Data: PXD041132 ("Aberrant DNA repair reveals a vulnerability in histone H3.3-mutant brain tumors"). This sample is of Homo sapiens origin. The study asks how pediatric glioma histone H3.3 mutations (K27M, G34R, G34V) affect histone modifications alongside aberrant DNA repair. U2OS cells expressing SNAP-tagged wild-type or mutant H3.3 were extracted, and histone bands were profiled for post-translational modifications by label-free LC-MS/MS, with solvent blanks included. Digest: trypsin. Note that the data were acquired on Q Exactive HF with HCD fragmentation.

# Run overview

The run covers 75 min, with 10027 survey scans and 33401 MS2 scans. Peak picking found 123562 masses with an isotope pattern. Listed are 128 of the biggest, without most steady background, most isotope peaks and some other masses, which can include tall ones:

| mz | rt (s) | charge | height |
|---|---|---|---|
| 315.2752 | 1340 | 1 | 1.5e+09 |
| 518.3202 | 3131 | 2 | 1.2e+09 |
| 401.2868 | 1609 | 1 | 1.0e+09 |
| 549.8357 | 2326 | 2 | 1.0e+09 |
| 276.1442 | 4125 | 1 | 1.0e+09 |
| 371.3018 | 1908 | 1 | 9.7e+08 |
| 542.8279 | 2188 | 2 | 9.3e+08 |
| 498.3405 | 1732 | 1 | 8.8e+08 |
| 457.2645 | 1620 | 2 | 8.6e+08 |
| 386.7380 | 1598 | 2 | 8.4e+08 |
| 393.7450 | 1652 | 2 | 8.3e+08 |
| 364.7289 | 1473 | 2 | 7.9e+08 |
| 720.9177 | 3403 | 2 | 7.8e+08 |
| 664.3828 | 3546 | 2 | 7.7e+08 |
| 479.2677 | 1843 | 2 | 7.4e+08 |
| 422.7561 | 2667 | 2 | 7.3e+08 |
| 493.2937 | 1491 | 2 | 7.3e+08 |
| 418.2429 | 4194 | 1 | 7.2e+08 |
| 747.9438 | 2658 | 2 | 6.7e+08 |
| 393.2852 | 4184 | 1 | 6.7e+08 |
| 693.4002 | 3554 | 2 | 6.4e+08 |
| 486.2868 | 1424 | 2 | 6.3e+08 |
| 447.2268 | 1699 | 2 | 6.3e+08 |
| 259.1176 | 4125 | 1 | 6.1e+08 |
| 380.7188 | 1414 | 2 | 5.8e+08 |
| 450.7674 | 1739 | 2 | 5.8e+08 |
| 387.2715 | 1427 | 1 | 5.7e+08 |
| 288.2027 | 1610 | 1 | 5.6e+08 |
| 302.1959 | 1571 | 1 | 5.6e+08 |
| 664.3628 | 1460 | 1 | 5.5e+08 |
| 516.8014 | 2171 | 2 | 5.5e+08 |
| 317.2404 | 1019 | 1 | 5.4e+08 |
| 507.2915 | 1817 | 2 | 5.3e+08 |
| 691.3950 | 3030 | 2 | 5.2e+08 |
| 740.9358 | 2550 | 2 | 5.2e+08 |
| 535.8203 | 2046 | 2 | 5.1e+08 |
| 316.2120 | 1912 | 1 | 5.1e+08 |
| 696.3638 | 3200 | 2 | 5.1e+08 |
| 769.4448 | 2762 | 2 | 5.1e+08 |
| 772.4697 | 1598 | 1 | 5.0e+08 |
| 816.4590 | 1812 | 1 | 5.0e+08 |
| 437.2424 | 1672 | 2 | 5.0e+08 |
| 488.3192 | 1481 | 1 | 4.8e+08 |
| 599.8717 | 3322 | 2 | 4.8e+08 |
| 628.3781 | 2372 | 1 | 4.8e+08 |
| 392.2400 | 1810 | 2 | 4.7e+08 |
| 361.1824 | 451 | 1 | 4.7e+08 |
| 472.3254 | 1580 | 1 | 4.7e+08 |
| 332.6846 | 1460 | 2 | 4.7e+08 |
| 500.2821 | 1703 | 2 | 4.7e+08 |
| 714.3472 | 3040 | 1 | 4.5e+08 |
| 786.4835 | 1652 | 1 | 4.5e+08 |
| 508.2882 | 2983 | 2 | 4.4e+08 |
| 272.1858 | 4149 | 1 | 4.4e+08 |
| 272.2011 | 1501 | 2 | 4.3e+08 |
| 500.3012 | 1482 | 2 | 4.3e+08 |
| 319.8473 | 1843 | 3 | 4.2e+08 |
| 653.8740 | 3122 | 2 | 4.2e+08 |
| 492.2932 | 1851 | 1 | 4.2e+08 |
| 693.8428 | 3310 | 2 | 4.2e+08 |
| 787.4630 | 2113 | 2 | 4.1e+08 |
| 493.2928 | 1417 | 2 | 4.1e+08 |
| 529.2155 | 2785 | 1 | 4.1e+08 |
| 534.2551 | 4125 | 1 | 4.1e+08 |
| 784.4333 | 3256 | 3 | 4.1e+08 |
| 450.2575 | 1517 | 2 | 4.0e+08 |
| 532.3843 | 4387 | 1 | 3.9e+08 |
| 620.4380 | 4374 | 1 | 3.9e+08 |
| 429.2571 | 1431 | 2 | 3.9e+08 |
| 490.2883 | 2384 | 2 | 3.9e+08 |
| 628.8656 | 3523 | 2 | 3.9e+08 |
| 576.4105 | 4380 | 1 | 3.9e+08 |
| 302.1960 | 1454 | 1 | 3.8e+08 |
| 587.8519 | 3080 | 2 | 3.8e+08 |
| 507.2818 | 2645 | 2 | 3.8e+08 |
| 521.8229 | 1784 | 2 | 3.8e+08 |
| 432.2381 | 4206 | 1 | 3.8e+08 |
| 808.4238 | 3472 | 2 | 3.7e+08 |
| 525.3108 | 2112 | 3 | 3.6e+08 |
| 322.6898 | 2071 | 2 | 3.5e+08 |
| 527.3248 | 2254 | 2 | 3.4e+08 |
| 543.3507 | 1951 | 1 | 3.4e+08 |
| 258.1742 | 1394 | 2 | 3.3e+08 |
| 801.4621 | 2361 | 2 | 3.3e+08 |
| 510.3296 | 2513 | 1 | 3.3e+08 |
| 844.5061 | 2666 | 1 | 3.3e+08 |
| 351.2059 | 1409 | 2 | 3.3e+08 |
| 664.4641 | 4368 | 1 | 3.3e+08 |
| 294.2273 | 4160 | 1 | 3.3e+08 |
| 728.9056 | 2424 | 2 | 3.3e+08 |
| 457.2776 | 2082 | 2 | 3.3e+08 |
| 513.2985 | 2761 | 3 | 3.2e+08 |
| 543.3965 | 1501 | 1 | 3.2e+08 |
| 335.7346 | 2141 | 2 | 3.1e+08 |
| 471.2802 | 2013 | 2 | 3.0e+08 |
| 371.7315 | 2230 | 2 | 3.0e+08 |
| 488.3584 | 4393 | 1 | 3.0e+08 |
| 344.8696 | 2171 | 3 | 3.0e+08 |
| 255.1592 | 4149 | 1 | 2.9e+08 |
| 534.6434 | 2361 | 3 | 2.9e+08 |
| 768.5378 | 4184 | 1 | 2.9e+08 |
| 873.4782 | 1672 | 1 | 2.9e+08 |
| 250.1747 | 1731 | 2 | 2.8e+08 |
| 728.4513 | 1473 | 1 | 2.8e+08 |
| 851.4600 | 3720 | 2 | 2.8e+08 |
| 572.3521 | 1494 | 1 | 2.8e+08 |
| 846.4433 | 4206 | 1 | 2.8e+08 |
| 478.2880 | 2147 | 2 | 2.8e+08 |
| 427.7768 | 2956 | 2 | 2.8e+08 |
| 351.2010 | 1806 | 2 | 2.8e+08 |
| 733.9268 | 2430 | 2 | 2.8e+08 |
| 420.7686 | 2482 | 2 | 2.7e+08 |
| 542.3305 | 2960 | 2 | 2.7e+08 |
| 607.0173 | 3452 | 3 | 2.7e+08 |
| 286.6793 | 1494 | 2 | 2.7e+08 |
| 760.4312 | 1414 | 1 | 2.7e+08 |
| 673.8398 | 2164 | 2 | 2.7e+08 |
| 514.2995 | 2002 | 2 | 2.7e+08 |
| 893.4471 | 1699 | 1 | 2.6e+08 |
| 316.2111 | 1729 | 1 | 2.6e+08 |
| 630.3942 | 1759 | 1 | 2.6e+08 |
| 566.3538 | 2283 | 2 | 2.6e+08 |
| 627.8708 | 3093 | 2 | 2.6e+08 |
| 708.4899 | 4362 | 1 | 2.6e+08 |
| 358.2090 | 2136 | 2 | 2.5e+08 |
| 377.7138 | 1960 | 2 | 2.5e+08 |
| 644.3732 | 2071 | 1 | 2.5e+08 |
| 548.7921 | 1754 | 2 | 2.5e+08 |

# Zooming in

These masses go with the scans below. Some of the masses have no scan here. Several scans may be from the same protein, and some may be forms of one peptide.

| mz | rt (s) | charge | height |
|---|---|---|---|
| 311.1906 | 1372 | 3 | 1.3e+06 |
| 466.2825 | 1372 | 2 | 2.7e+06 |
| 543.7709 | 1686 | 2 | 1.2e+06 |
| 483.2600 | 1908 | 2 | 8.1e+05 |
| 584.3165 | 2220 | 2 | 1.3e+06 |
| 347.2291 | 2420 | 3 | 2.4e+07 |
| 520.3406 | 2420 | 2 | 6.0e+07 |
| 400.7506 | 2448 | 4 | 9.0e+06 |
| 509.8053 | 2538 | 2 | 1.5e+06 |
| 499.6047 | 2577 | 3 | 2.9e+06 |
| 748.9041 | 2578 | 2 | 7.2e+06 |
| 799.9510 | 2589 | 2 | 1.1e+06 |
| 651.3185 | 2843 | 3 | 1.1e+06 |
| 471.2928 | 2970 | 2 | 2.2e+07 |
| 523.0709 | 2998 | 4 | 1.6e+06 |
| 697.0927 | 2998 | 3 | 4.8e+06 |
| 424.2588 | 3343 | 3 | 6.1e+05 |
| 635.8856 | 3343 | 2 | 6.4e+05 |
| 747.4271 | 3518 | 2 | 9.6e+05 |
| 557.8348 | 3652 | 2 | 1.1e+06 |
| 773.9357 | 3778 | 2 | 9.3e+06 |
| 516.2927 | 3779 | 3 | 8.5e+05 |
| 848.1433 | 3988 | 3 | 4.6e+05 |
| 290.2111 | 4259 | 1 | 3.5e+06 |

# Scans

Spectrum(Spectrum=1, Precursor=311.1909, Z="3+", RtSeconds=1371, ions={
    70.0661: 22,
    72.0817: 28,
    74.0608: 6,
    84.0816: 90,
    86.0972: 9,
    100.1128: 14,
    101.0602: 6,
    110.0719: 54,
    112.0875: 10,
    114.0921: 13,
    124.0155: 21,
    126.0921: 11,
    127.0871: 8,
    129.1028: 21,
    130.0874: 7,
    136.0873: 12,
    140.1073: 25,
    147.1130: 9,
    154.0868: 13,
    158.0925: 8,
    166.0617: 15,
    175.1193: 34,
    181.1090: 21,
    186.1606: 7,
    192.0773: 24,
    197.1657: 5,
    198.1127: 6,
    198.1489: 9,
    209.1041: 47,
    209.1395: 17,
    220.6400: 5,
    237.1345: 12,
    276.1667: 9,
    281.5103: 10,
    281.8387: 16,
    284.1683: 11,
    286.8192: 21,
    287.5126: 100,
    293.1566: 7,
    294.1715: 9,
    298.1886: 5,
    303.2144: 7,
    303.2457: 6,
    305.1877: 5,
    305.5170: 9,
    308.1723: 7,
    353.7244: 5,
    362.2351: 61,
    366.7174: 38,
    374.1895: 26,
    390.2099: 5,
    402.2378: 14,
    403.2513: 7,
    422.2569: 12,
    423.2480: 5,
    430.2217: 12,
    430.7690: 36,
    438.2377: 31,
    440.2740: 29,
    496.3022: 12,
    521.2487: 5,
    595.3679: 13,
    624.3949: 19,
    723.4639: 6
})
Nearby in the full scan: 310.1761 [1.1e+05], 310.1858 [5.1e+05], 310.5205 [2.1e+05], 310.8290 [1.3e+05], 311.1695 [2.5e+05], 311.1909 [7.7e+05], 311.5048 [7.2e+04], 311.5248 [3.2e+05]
Marked peaks:
mz,ion
147.1130,y1 +K
74.0608,y1^2
303.2144,y2 +R
440.2740,y3 +H
220.6400,y3^2
624.3949,y4 +K[+56.0262]
723.4639,y5 +V
362.2351,y5^2
430.7690,y6^2 +H
287.5126,y6^3
209.1041,b2 +AH
308.1723,b3 +V
129.1028,y1-H2O
130.0874,y1-NH3
423.2480,y3-NH3
353.7244,y5-NH3^2
181.1090,a2
305.1877,precursor-H2O^3
305.5170,precursor-NH3^3
72.0817,immonium V
84.0816,immonium K-NH3
110.0719,immonium H
112.0875,immonium R-NH3
ID: AHVK[+56.0262]HRK
Assignment confidence: 90%
Lower-ranked matches: nothing close

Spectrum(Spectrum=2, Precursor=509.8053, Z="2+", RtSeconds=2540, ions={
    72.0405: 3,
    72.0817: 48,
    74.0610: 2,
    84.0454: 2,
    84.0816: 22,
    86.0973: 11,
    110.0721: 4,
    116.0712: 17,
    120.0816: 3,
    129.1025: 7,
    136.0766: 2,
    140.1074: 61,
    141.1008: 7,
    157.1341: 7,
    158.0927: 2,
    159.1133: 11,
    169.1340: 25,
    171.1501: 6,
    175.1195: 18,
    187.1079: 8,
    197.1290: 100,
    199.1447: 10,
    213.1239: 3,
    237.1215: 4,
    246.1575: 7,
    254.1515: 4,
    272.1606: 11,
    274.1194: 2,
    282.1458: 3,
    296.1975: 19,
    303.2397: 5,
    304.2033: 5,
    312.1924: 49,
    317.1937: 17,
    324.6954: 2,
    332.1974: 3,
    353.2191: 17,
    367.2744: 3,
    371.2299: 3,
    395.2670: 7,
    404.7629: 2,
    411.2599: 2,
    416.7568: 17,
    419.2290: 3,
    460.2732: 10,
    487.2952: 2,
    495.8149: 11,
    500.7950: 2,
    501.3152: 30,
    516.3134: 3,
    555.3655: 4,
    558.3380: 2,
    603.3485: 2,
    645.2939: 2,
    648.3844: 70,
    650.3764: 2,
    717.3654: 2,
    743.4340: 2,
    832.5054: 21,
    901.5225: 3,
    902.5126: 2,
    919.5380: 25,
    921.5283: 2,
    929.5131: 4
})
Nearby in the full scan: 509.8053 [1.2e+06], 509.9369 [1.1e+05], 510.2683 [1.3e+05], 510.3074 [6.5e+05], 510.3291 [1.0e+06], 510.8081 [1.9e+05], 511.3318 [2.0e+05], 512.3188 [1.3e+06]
Marked peaks:
mz,ion
175.1195,y1 +R
246.1575,y2 +A
317.1937,y3 +A
501.3152,y4 +K[+56.0262]
648.3844,y5 +F
324.6954,y5^2
832.5054,y6 +K[+56.0262]
416.7568,y6^2
919.5380,y7 +S
460.2732,y7^2
187.1079,b2 +VS
371.2299,b3 +K[+56.0262]
158.0927,y1-NH3
901.5225,y7-H2O
902.5126,y7-NH3
353.2191,b3-H2O
159.1133,a2
254.1515,int. SK[+56.0262]-H2O
272.1606,int. SK[+56.0262]
304.2033,int. K[+56.0262]F-CO
332.1974,int. K[+56.0262]F
419.2290,int. SK[+56.0262]F
603.3485,int. SK[+56.0262]FK[+56.0262]
72.0817,immonium V
120.0816,immonium F
ID: VSK[+56.0262]FK[+56.0262]AAR
Assignment confidence: 90%
Lower-ranked matches: nothing close

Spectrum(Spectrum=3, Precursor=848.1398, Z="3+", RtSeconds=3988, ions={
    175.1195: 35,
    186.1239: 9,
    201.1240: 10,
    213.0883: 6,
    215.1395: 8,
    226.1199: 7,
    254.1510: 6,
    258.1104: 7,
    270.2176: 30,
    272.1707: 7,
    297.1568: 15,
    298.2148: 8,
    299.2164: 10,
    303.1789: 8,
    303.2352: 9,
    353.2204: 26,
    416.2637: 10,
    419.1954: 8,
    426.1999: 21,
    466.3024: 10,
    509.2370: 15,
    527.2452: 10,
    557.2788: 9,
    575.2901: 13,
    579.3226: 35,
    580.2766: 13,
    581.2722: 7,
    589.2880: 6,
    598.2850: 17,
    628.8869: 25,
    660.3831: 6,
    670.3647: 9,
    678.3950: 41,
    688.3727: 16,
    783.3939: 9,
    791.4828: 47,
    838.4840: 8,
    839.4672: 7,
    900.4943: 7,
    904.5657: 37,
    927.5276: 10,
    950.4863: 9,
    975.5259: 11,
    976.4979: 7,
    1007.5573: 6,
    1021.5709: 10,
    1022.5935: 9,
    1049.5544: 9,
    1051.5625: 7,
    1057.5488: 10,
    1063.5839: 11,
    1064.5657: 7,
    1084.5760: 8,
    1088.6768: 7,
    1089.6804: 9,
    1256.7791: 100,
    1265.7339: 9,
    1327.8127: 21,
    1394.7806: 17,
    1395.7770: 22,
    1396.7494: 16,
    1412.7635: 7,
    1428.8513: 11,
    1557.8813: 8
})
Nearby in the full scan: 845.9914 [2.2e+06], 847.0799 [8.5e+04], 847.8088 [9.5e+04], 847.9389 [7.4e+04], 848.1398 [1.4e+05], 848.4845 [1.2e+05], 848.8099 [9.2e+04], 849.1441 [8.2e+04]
Marked peaks:
mz,ion
175.1195,y1 +R
303.1789,y2 +Q
416.2637,y3 +L
579.3226,y4 +Y
678.3950,y5 +V
791.4828,y6 +I
904.5657,y7 +L
1088.6768,y8 +K[+56.0262]
1256.7791,y10 +PA
628.8869,y10^2
1327.8127,y11 +A
1428.8513,y12 +T
1557.8813,y13 +E
927.5276,y16^2 +PAQ
201.1240,b2 +LS
419.1954,b4 +SM
688.3727,b7 +LGV
1063.5839,b20^2
670.3647,b7-H2O
254.1510,int. GVP
258.1104,int. QE
270.2176,int. K[+56.0262]L-CO
297.1568,int. PAQ
298.2148,int. K[+56.0262]L
353.2204,int. PAK[+56.0262]
426.1999,int. PAQE
466.3024,int. PAK[+56.0262]L
527.2452,int. PAQET
598.2850,int. PAQETA
1089.6804,y8+i
ID: LSSMLGVPAQETAPAK[+56.0262]LIVYLQR with an M+1 precursor
Assignment confidence: 90%
Lower-ranked matches: nothing close

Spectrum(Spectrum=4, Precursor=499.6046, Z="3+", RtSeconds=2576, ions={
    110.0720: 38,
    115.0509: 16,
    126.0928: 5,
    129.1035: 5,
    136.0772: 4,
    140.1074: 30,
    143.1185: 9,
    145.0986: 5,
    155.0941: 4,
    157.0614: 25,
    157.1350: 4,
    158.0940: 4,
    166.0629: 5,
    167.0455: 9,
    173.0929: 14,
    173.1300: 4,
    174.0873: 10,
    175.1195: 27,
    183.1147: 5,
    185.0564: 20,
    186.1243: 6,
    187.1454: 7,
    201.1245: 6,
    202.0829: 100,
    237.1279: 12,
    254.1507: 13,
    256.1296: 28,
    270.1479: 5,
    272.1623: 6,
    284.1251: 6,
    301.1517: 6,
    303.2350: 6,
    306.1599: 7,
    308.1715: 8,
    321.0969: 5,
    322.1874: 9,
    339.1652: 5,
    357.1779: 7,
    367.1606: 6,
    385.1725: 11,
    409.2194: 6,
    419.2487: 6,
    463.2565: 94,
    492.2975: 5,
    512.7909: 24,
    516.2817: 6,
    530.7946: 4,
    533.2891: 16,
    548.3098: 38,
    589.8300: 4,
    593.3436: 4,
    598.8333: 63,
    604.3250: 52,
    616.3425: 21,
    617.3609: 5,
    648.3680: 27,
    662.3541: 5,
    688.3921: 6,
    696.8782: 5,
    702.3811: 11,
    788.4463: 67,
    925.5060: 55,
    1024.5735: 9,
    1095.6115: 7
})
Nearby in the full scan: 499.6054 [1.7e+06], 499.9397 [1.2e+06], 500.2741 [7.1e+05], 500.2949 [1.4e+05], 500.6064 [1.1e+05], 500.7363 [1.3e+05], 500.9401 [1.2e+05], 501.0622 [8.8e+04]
Marked peaks:
mz,ion
175.1195,y1 +R
306.1599,y2 +M
419.2487,y3 +I
533.2891,y4 +N
604.3250,y5 +A
788.4463,y6 +K[+56.0262]
925.5060,y7 +H
463.2565,y7^2
1024.5735,y8 +V
512.7909,y8^2
1095.6115,y9 +A
548.3098,y9^2
598.8333,y10^2 +T
648.3680,y11^2 +V
202.0829,b2 +SN
301.1517,b3 +V
158.0940,y1-NH3
589.8300,y10-H2O^2
696.8782,y12-NH3^2
185.0564,b2-NH3
284.1251,b3-NH3
385.1725,b4-NH3
174.0873,a2
145.0986,int. TA-CO
173.0929,int. TA
173.1300,int. VT-CO
183.1147,int. VT-H2O
201.1245,int. VT
254.1507,int. VTA-H2O
272.1623,int. VTA
308.1715,int. AVH
322.1874,int. HK[+56.0262]
409.2194,int. TAVH
492.2975,int. AVHK[+56.0262]
110.0720,immonium H
ID: SNVTAVHK[+56.0262]ANIMR
Assignment confidence: 90%
Lower-ranked matches: nothing close

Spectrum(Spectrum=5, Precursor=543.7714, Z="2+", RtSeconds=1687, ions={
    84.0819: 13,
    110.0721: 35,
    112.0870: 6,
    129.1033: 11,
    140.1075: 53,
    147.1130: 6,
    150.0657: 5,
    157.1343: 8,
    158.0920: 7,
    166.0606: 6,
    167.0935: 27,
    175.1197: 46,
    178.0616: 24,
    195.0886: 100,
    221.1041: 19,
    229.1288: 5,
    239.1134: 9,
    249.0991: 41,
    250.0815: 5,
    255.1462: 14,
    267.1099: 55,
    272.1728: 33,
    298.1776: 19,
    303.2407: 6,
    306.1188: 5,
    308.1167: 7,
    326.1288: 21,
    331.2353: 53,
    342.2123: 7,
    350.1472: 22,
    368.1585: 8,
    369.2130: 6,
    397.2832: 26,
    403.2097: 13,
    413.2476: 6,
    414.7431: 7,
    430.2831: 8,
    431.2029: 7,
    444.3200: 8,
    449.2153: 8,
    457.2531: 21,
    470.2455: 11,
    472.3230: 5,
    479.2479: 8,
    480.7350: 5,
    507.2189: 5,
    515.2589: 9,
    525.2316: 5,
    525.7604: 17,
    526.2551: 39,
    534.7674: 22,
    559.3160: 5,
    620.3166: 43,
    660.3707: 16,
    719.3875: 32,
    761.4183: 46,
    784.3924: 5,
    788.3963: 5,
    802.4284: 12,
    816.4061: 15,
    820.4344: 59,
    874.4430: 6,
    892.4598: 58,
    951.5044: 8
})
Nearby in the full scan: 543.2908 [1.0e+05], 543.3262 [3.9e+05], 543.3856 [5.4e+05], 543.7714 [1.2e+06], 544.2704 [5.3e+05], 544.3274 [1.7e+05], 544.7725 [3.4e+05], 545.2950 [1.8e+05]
Marked peaks:
mz,ion
175.1197,y1 +R
430.2831,y3 +AK[+56.0262]
660.3707,y5 +TE
761.4183,y6 +T
892.4598,y7 +M
515.2589,y8^2 +H
195.0886,b2 +GH
326.1288,b3 +M
158.0920,y1-NH3
342.2123,y2-NH3
874.4430,y7-H2O
308.1167,b3-H2O
167.0935,a2
534.7674,precursor-H2O^2
110.0721,immonium H
112.0870,immonium R-NH3
ID: GHMTTEAK[+56.0262]R
Assignment confidence: 90%
Lower-ranked matches: nothing close

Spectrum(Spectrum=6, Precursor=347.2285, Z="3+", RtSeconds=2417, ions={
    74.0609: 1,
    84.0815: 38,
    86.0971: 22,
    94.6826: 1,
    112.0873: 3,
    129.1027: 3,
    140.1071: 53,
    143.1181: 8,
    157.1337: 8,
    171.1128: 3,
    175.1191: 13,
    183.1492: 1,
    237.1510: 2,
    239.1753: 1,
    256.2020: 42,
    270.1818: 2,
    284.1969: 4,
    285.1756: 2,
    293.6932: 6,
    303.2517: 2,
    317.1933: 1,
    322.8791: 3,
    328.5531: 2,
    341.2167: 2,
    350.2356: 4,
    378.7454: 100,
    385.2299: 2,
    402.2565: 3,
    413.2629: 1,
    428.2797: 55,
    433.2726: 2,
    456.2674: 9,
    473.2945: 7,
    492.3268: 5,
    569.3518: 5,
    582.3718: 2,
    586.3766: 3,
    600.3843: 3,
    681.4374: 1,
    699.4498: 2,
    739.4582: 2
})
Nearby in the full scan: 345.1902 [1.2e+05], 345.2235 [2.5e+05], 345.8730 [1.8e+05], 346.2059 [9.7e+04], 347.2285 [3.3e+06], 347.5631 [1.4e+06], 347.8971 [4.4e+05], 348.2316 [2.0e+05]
Marked peaks:
mz,ion
175.1191,y1 +R
402.2565,y3 +AR
473.2945,y4 +A
237.1510,y4^2
586.3766,y5 +I
293.6932,y5^2
350.2356,y6^2 +L
378.7454,y7^2 +G
428.2797,y8^2 +V
284.1969,b2 +K[+56.0262]V
341.2167,b3 +G
171.1128,b3^2
385.2299,y3-NH3
456.2674,y4-NH3
569.3518,y5-NH3
739.4582,y7-NH3
157.1337,a1
256.2020,a2
270.1818,int. VGL
86.0971,immonium L/I
112.0873,immonium R-NH3
ID: K[+56.0262]VGLIAARR
Assignment confidence: 90%
Lower-ranked matches: nothing close

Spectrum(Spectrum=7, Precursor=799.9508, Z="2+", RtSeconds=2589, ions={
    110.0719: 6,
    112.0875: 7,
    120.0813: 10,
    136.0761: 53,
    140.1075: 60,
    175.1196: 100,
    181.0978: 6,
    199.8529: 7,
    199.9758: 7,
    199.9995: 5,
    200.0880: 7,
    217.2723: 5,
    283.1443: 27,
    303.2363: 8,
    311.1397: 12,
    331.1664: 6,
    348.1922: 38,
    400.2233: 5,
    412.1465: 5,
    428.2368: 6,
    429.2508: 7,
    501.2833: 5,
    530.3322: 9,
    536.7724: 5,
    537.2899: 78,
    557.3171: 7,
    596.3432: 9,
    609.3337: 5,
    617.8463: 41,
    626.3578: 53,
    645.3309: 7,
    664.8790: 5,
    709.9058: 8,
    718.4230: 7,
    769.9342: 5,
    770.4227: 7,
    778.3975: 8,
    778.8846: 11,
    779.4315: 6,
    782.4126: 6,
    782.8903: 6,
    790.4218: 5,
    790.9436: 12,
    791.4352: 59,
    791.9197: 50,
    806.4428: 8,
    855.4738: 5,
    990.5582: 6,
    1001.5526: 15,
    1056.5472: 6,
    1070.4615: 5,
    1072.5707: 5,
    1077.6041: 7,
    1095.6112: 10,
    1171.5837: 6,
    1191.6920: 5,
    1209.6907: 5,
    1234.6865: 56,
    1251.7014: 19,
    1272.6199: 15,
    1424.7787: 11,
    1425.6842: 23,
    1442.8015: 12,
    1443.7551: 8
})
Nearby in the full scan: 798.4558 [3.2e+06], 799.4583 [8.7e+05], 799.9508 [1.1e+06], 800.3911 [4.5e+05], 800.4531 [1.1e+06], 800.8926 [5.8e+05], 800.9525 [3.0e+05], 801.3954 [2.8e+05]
Marked peaks:
mz,ion
175.1196,y1 +R
1251.7014,y9
626.3578,y9^2
718.4230,y10^2 +K[+56.0262]
348.1922,b2 +YK[+56.0262]
1424.7787,b10
428.2368,y3-NH3
806.4428,y6-NH3
990.5582,y7-NH3
1234.6865,y9-NH3
617.8463,y9-NH3^2
709.9058,y10-NH3^2
331.1664,b2-NH3
790.9436,precursor-H2O^2
791.4352,precursor-NH3^2
429.2508,int. K[+56.0262]PF
110.0719,immonium H
112.0875,immonium R-NH3
120.0813,immonium F
136.0761,immonium Y
ID: YK[+56.0262]PFK[+56.0262]QLHNRR
Assignment confidence: 35%
Lower-ranked matches: nothing close

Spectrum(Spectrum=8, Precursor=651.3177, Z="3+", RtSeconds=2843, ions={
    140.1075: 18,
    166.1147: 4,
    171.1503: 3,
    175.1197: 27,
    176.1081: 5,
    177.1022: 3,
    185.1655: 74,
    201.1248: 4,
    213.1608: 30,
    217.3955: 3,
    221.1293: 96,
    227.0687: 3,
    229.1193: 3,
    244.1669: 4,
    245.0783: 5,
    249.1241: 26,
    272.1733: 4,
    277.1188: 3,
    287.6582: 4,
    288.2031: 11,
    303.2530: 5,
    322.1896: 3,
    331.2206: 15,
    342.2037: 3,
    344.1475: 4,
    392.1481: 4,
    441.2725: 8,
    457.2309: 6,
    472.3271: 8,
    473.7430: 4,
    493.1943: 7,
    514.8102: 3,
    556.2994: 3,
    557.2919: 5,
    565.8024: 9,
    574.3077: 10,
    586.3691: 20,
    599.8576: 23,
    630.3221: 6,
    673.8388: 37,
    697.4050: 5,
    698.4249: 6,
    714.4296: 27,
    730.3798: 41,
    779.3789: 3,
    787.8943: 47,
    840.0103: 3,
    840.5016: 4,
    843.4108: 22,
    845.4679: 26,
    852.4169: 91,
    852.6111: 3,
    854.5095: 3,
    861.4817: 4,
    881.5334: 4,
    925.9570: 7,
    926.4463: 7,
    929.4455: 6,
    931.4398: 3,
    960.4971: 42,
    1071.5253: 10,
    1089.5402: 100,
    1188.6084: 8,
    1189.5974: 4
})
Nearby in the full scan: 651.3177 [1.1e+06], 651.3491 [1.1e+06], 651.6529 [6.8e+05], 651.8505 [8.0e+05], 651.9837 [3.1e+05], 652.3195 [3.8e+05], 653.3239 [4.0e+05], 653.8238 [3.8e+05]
Marked peaks:
mz,ion
175.1197,y1 +R
331.2206,y2 +R
166.1147,y2^2
574.3077,y4 +QD
287.6582,y4^2
473.7430,y8^2
565.8024,y9^2 +K[+56.0262]
630.3221,y10^2 +E
673.8388,y11^2 +S
730.3798,y12^2 +I
787.8943,y13^2 +D
852.4169,y14^2 +E
925.9570,y15^2 +F
249.1241,b2 +TF
493.1943,b4 +ED
556.2994,y4-H2O
929.4455,y8-NH3
557.2919,y9-NH3^2
779.3789,y13-NH3^2
843.4108,y14-H2O^2
221.1293,a2
201.1248,int. IS
227.0687,int. ED-H2O
229.1193,int. DI
245.0783,int. ED
277.1188,int. FE
392.1481,int. FED
ID: TFEDISEK[+56.0262]GSLDQDRR
Assignment confidence: 90%
Lower-ranked matches: nothing close

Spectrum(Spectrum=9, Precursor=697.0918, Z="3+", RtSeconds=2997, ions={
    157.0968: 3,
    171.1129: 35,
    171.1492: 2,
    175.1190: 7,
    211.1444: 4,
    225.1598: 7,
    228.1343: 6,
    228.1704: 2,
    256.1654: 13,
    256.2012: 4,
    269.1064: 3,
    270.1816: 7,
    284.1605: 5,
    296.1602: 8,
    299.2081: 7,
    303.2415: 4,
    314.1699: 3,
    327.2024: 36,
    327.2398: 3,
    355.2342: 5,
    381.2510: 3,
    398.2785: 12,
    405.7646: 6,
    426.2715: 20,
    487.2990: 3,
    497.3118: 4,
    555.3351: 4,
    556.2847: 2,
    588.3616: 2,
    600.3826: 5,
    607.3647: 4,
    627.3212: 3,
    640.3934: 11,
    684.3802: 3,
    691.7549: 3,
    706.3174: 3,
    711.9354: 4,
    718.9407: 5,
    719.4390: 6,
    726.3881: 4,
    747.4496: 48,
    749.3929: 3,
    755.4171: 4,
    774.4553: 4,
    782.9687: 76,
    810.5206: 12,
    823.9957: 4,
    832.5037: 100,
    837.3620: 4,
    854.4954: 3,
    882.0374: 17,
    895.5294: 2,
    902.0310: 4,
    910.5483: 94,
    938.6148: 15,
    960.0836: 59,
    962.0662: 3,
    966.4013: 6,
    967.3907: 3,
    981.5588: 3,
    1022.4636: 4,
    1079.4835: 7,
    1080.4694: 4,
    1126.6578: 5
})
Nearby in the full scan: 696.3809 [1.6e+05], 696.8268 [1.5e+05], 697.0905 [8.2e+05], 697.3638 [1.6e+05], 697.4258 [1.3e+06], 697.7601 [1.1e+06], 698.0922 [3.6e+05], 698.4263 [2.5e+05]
Marked peaks:
mz,ion
175.1190,y1 +R
487.2990,y4 +K[+56.0262]AG
600.3826,y5 +L
810.5206,y7 +PI
405.7646,y7^2
938.6148,y8 +K
718.9407,y13^2
747.4496,y14^2 +G
782.9687,y15^2 +A
832.5037,y16^2 +V
882.0374,y17^2 +V
910.5483,y18^2 +G
607.3647,y18^3
960.0836,y19^2 +V
640.3934,y19^3
171.1129,b2 +AV
270.1816,b3 +V
327.2024,b4 +G
426.2715,b5 +V
774.4553,y15-NH3^2
823.9957,y16-NH3^2
902.0310,y18-NH3^2
299.2081,a4
398.2785,a5
157.0968,int. VG
211.1444,int. PI
228.1343,int. VAG
228.1704,int. K[+56.0262]A-CO
256.1654,int. K[+56.0262]A
355.2342,int. VVGV
719.4390,y13^2+i
ID: AVVGVVAGGGRIDKPILK[+56.0262]AGR
Assignment confidence: 85%
Lower-ranked matches: nothing close

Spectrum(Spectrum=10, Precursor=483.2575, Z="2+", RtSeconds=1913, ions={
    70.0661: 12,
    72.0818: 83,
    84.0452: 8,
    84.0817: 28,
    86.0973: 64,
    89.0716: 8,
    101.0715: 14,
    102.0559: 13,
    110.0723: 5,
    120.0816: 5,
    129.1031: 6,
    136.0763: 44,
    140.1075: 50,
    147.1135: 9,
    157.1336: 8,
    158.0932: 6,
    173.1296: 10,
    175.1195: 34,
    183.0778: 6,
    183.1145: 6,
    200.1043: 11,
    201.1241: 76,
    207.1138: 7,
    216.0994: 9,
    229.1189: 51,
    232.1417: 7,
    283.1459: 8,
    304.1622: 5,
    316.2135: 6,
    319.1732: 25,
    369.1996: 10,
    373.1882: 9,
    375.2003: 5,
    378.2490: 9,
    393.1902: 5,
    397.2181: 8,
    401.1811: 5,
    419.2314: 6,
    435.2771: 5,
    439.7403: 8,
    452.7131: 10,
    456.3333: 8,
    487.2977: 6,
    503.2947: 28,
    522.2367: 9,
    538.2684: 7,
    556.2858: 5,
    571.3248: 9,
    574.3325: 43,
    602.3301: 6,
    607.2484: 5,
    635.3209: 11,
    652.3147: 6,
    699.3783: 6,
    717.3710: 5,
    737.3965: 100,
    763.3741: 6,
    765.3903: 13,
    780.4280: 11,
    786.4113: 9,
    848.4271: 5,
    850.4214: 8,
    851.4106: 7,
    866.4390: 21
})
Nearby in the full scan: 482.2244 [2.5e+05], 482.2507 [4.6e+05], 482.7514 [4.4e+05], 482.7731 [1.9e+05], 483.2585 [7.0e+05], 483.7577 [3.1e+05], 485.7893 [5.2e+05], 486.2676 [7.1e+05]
Marked peaks:
mz,ion
175.1195,y1 +R
232.1417,y2 +G
319.1732,y3 +S
503.2947,y4 +K[+56.0262]
574.3325,y5 +A
737.3965,y6 +Y
369.1996,y6^2
866.4390,y7 +E
229.1189,b2 +VE
158.0932,y1-NH3
848.4271,y7-H2O
201.1241,a2
419.2314,int. YAK[+56.0262]
72.0818,immonium V
84.0452,immonium E-H2O
102.0559,immonium E
136.0763,immonium Y
ID: VEYAK[+56.0262]SGR
Assignment confidence: 90%
Lower-ranked matches: nothing close

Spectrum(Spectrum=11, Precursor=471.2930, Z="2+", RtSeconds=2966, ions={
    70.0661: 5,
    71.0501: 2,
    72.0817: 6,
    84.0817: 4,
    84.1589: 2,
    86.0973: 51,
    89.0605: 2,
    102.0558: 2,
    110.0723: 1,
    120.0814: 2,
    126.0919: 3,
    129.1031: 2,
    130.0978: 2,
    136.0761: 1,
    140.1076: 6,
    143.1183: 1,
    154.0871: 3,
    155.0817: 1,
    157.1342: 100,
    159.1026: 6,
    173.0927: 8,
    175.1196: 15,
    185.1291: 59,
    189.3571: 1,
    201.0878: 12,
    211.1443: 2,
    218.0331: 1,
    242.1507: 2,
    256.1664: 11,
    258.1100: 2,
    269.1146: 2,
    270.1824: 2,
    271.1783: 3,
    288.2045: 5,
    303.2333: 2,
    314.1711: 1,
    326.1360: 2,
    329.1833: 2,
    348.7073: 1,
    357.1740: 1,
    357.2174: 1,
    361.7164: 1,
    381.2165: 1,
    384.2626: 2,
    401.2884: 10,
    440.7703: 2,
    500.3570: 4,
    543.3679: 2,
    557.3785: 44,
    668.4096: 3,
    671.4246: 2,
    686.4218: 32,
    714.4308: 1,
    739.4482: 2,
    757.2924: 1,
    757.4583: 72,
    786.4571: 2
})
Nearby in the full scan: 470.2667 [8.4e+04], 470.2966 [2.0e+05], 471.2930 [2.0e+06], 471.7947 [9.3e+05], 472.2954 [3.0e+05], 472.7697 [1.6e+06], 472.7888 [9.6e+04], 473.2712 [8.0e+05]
Marked peaks:
mz,ion
175.1196,y1 +R
288.2045,y2 +L
401.2884,y3 +L
500.3570,y4 +V
557.3785,y5 +G
686.4218,y6 +E
757.4583,y7 +A
185.1291,b2 +AL
256.1664,b3 +A
271.1783,y2-NH3
384.2626,y3-NH3
668.4096,y6-H2O
739.4482,y7-H2O
157.1342,a2
173.0927,int. AE-CO
201.0878,int. AE
258.1100,int. AEG
270.1824,int. GVL
314.1711,int. LAE
72.0817,immonium V
86.0973,immonium L/I
102.0558,immonium E
ID: ALAEGVLLR
Assignment confidence: 99%
Lower-ranked matches: nothing close

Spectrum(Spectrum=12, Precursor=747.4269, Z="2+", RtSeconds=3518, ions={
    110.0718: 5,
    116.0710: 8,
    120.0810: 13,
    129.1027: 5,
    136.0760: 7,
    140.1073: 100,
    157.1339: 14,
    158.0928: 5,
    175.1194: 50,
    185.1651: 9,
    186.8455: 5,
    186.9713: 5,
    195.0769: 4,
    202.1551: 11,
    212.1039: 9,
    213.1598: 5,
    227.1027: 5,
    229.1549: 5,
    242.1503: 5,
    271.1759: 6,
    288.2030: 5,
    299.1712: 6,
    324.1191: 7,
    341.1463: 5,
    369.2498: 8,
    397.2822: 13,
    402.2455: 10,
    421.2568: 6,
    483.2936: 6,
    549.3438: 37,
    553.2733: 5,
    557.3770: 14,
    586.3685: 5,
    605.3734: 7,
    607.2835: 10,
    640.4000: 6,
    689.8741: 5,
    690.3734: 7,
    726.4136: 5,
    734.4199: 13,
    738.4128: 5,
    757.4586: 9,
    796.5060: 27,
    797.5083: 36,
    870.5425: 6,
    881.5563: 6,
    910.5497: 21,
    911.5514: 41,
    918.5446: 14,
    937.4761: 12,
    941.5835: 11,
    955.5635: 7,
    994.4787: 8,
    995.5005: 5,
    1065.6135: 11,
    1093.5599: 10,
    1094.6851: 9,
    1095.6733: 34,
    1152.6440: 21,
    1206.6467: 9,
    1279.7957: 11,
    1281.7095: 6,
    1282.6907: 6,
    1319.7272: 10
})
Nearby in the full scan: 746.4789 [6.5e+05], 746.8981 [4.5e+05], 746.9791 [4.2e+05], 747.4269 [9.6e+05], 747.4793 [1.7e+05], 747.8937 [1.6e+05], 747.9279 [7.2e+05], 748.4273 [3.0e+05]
Relative to scan 11, the neutral mass is about 552.27 Da heavier. Shared peaks include scan 11's y1, y2, y5 and y7.
Marked peaks:
mz,ion
175.1194,y1 +R
288.2030,y2 +L
557.3770,y5 +GVL
757.4586,y7 +AE
870.5425,y8 +L
941.5835,y9 +A
549.3438,y10^2 +R
553.2733,b5
937.4761,b9
1093.5599,b11 +GV
1206.6467,b12 +L
1319.7272,b13 +L
158.0928,y1-NH3
271.1759,y2-NH3
607.2835,b6-NH3
738.4128,precursor-H2O^2
ID: [-17.0265]-QAVDRALAEGVLLR
Assignment confidence: 99%
Lower-ranked matches: nothing close

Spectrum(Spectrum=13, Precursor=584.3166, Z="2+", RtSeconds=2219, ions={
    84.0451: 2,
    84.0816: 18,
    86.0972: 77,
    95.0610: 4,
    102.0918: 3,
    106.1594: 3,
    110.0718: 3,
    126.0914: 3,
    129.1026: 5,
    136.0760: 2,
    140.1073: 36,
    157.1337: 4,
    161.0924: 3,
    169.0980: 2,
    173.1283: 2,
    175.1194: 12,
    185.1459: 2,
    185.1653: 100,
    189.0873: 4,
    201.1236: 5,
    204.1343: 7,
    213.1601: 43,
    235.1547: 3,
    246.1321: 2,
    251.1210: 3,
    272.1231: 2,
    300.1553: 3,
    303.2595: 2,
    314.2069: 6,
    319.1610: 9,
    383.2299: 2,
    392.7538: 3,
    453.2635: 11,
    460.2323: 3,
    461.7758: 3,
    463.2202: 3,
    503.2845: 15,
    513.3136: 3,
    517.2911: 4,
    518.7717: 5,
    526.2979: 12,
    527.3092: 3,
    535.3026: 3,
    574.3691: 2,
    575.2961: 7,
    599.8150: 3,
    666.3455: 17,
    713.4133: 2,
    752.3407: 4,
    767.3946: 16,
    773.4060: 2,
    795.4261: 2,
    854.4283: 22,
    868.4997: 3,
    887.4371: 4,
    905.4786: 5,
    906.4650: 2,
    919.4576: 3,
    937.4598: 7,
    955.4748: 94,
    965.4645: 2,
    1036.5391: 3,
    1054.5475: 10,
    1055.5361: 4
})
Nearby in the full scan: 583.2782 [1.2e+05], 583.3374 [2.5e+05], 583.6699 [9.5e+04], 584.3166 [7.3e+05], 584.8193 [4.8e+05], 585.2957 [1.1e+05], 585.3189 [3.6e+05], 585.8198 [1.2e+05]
Marked peaks:
mz,ion
204.1343,y2 +GK
319.1610,y3 +D
503.2845,y4 +K[+56.0262]
666.3455,y5 +Y
767.3946,y6 +T
854.4283,y7 +S
955.4748,y8 +T
1054.5475,y9 +V
213.1601,b2 +IV
314.2069,b3 +T
129.1026,y1-H2O
937.4598,y8-H2O
1036.5391,y9-H2O
518.7717,y9-H2O^2
383.2299,b4-H2O
185.1653,a2
161.0924,int. TS-CO
173.1283,int. VT-CO
189.0873,int. TS
201.1236,int. VT
300.1553,int. K[+56.0262]D
463.2202,int. YK[+56.0262]D
84.0816,immonium K-NH3
86.0972,immonium L/I
136.0760,immonium Y
ID: IVTSTYK[+56.0262]DGK
Assignment confidence: 90%
Lower-ranked matches: nothing close

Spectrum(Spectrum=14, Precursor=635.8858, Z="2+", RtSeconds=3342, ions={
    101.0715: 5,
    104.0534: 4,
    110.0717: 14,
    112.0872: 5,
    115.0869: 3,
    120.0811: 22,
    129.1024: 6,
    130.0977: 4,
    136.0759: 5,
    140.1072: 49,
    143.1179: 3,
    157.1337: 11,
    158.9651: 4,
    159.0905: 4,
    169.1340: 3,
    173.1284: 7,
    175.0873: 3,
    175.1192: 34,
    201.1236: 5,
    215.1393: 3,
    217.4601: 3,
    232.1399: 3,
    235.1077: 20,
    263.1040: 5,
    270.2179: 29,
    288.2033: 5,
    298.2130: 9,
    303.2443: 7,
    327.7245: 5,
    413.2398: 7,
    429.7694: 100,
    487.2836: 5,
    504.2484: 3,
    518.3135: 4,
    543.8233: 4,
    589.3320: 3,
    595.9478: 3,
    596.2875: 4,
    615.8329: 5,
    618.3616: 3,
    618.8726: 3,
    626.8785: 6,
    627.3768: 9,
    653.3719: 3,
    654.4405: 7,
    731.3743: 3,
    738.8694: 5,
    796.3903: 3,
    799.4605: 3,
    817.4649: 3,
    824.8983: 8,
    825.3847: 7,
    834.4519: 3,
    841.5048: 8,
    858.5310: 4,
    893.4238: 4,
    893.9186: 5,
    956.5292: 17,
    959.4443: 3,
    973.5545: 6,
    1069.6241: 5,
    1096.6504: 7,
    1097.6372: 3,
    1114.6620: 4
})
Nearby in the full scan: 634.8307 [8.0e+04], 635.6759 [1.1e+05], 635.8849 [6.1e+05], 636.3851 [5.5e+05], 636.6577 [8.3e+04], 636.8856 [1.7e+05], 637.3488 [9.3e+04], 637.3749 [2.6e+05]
Marked peaks:
mz,ion
175.1192,y1 +R
654.4405,y5
327.7245,y5^2
858.5310,y7 +GF
429.7694,y7^2
973.5545,y8 +D
487.2836,y8^2
543.8233,y9^2 +L
298.2130,b2 +K[+56.0262]L
413.2398,b3 +D
1096.6504,b9
841.5048,y7-NH3
956.5292,y8-NH3
1069.6241,y9-NH3
157.1337,a1
270.2179,a2
626.8785,precursor-H2O^2
627.3768,precursor-NH3^2
112.0872,immonium R-NH3
120.0811,immonium F
ID: K[+56.0262]LDGFPLLRR
Assignment confidence: 85%
Lower-ranked matches: nothing close

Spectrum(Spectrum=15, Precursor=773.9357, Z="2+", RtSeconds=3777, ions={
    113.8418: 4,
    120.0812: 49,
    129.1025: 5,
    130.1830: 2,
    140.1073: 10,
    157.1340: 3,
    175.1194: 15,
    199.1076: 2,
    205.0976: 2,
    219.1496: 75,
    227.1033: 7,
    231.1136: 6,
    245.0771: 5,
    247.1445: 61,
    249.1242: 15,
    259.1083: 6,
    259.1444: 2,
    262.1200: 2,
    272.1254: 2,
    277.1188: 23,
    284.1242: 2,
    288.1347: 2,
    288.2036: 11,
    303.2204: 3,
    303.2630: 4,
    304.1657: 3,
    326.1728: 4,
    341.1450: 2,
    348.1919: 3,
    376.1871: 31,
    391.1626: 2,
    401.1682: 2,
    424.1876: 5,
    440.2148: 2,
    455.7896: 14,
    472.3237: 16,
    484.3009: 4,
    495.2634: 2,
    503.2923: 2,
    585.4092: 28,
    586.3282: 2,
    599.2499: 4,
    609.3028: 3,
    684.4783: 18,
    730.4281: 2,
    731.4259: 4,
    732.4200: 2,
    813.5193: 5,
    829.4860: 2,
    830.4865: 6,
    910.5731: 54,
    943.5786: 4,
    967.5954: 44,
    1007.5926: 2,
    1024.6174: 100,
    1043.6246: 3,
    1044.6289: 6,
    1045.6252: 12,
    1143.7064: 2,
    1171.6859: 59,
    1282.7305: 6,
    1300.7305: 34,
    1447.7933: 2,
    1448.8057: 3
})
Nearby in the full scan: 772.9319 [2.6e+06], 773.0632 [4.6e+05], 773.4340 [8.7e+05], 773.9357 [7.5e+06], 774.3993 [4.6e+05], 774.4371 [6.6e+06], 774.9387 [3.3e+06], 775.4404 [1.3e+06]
Marked peaks:
mz,ion
175.1194,y1 +R
288.2036,y2 +L
472.3237,y3 +K[+56.0262]
585.4092,y4 +L
684.4783,y5 +V
813.5193,y6 +E
910.5731,y7 +P
455.7896,y7^2
967.5954,y8 +G
484.3009,y8^2
1024.6174,y9 +G
1171.6859,y10 +F
1300.7305,y11 +E
1447.7933,y12 +F
247.1445,b2 +VF
376.1871,b3 +E
1007.5926,y9-NH3
219.1496,a2
348.1919,a3
199.1076,int. PE-CO
205.0976,int. FG
227.1033,int. PE
249.1242,int. FE-CO
259.1083,int. FE-H2O
262.1200,int. FGG
277.1188,int. FE
284.1242,int. GPE
326.1728,int. PEV
341.1450,int. GGPE
391.1626,int. EFGG
424.1876,int. FEF
120.0812,immonium F
1448.8057,y12+i
ID: VFEFGGPEVLK[+56.0262]LR
Assignment confidence: 90%
Lower-ranked matches: nothing close

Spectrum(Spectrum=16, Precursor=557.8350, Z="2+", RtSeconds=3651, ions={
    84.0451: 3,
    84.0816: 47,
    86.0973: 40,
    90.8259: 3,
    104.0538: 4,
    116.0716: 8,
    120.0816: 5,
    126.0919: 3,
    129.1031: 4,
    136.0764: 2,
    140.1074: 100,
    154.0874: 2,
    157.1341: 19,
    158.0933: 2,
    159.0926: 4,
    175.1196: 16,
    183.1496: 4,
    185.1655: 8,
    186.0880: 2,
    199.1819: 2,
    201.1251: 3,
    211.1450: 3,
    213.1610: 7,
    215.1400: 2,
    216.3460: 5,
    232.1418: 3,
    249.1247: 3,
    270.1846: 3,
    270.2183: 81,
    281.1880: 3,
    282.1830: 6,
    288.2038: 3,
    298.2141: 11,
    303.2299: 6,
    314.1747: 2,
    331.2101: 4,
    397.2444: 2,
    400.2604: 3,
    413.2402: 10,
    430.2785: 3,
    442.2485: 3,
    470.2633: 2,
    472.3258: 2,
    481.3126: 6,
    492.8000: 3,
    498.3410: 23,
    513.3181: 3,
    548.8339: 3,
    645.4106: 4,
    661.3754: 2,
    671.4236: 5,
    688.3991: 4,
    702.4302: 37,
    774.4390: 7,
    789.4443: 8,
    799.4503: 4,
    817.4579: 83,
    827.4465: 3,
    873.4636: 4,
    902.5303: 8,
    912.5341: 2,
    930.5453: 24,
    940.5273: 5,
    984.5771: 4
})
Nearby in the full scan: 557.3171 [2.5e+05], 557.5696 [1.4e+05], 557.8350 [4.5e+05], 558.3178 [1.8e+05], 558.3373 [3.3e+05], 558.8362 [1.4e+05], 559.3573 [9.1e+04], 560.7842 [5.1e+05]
Relative to scan 14, this peptide measures about 156.10 Da lighter. Shared peaks include scan 14's b2, b3 and y1. Moved by the same mass: scan 14's y5 to 498.3410 (y4 here), y7 to 702.4302 (y6 here), y8 to 817.4579 (y7 here).
Marked peaks:
mz,ion
175.1196,y1 +R
288.2038,y2 +L
498.3410,y4 +PL
645.4106,y5 +F
702.4302,y6 +G
817.4579,y7 +D
930.5453,y8 +L
298.2141,b2 +K[+56.0262]L
413.2402,b3 +D
470.2633,b4 +G
158.0933,y1-NH3
481.3126,y4-NH3
799.4503,y7-H2O
912.5341,y8-H2O
281.1880,b2-NH3
157.1341,a1
270.2183,a2
548.8339,precursor-H2O^2
183.1496,int. PL-CO
211.1450,int. PL
86.0973,immonium L/I
120.0816,immonium F
ID: K[+56.0262]LDGFPLLR
Assignment confidence: 90%
Lower-ranked matches: nothing close

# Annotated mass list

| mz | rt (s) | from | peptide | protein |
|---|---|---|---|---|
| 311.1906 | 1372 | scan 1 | AHVK[+56.0262]HRK | RPL8 |
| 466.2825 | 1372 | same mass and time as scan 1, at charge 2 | AHVK[+56.0262]HRK | RPL8 |
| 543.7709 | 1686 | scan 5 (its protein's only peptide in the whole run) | GHMTTEAK[+56.0262]R | CDC5L (rests on one peptide) |
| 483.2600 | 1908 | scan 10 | VEYAK[+56.0262]SGR | PARP1 |
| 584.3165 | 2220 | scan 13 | IVTSTYK[+56.0262]DGK | CTSZ |
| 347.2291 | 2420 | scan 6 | K[+56.0262]VGLIAARR | RPL8 |
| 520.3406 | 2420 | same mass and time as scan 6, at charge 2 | K[+56.0262]VGLIAARR | RPL8 |
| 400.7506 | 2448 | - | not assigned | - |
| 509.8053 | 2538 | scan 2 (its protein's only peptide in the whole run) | VSK[+56.0262]FK[+56.0262]AAR | URI1 (rests on one peptide) |
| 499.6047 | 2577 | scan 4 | SNVTAVHK[+56.0262]ANIMR | IDH3A |
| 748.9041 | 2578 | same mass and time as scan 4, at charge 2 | SNVTAVHK[+56.0262]ANIMR | IDH3A |
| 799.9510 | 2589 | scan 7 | YK[+56.0262]PFK[+56.0262]QLHNRR (only a guess) | PARP1, if the peptide is right |
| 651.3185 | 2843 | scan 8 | TFEDISEK[+56.0262]GSLDQDRR | GSS |
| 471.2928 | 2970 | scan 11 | ALAEGVLLR | GSS |
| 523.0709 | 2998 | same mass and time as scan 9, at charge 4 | AVVGVVAGGGRIDKPILK[+56.0262]AGR | RPL8 |
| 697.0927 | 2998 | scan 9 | AVVGVVAGGGRIDKPILK[+56.0262]AGR | RPL8 |
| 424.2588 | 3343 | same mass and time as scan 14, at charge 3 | K[+56.0262]LDGFPLLRR | SNRPA1 |
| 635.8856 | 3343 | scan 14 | K[+56.0262]LDGFPLLRR | SNRPA1 |
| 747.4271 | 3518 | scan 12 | [-17.0265]-QAVDRALAEGVLLR | GSS |
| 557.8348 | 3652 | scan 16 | K[+56.0262]LDGFPLLR | SNRPA1 |
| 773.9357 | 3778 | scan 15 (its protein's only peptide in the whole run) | VFEFGGPEVLK[+56.0262]LR | CRYZ (rests on one peptide) |
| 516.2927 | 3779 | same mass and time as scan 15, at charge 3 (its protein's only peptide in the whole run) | VFEFGGPEVLK[+56.0262]LR | CRYZ (rests on one peptide) |
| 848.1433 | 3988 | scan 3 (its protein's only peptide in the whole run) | LSSMLGVPAQETAPAK[+56.0262]LIVYLQR with an M+1 precursor | THTPA (rests on one peptide) |
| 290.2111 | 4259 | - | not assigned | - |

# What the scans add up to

- Scans 1, 6 and 9: 3 peptides of Large ribosomal subunit protein uL2 (RPL8, P62917). These scans cover residues 18-24, 164-184 and 234-242 of its 257 residues.
- Scans 8, 11 and 12: 3 peptides of Glutathione synthetase (GSS, P48637). These scans cover residues 21-34 and 238-253 of its 474 residues.
- Scans 14 and 16: 2 peptides of U2 small nuclear ribonucleoprotein A' (SNRPA1, P09661). These scans cover residues 56-65 of its 255 residues.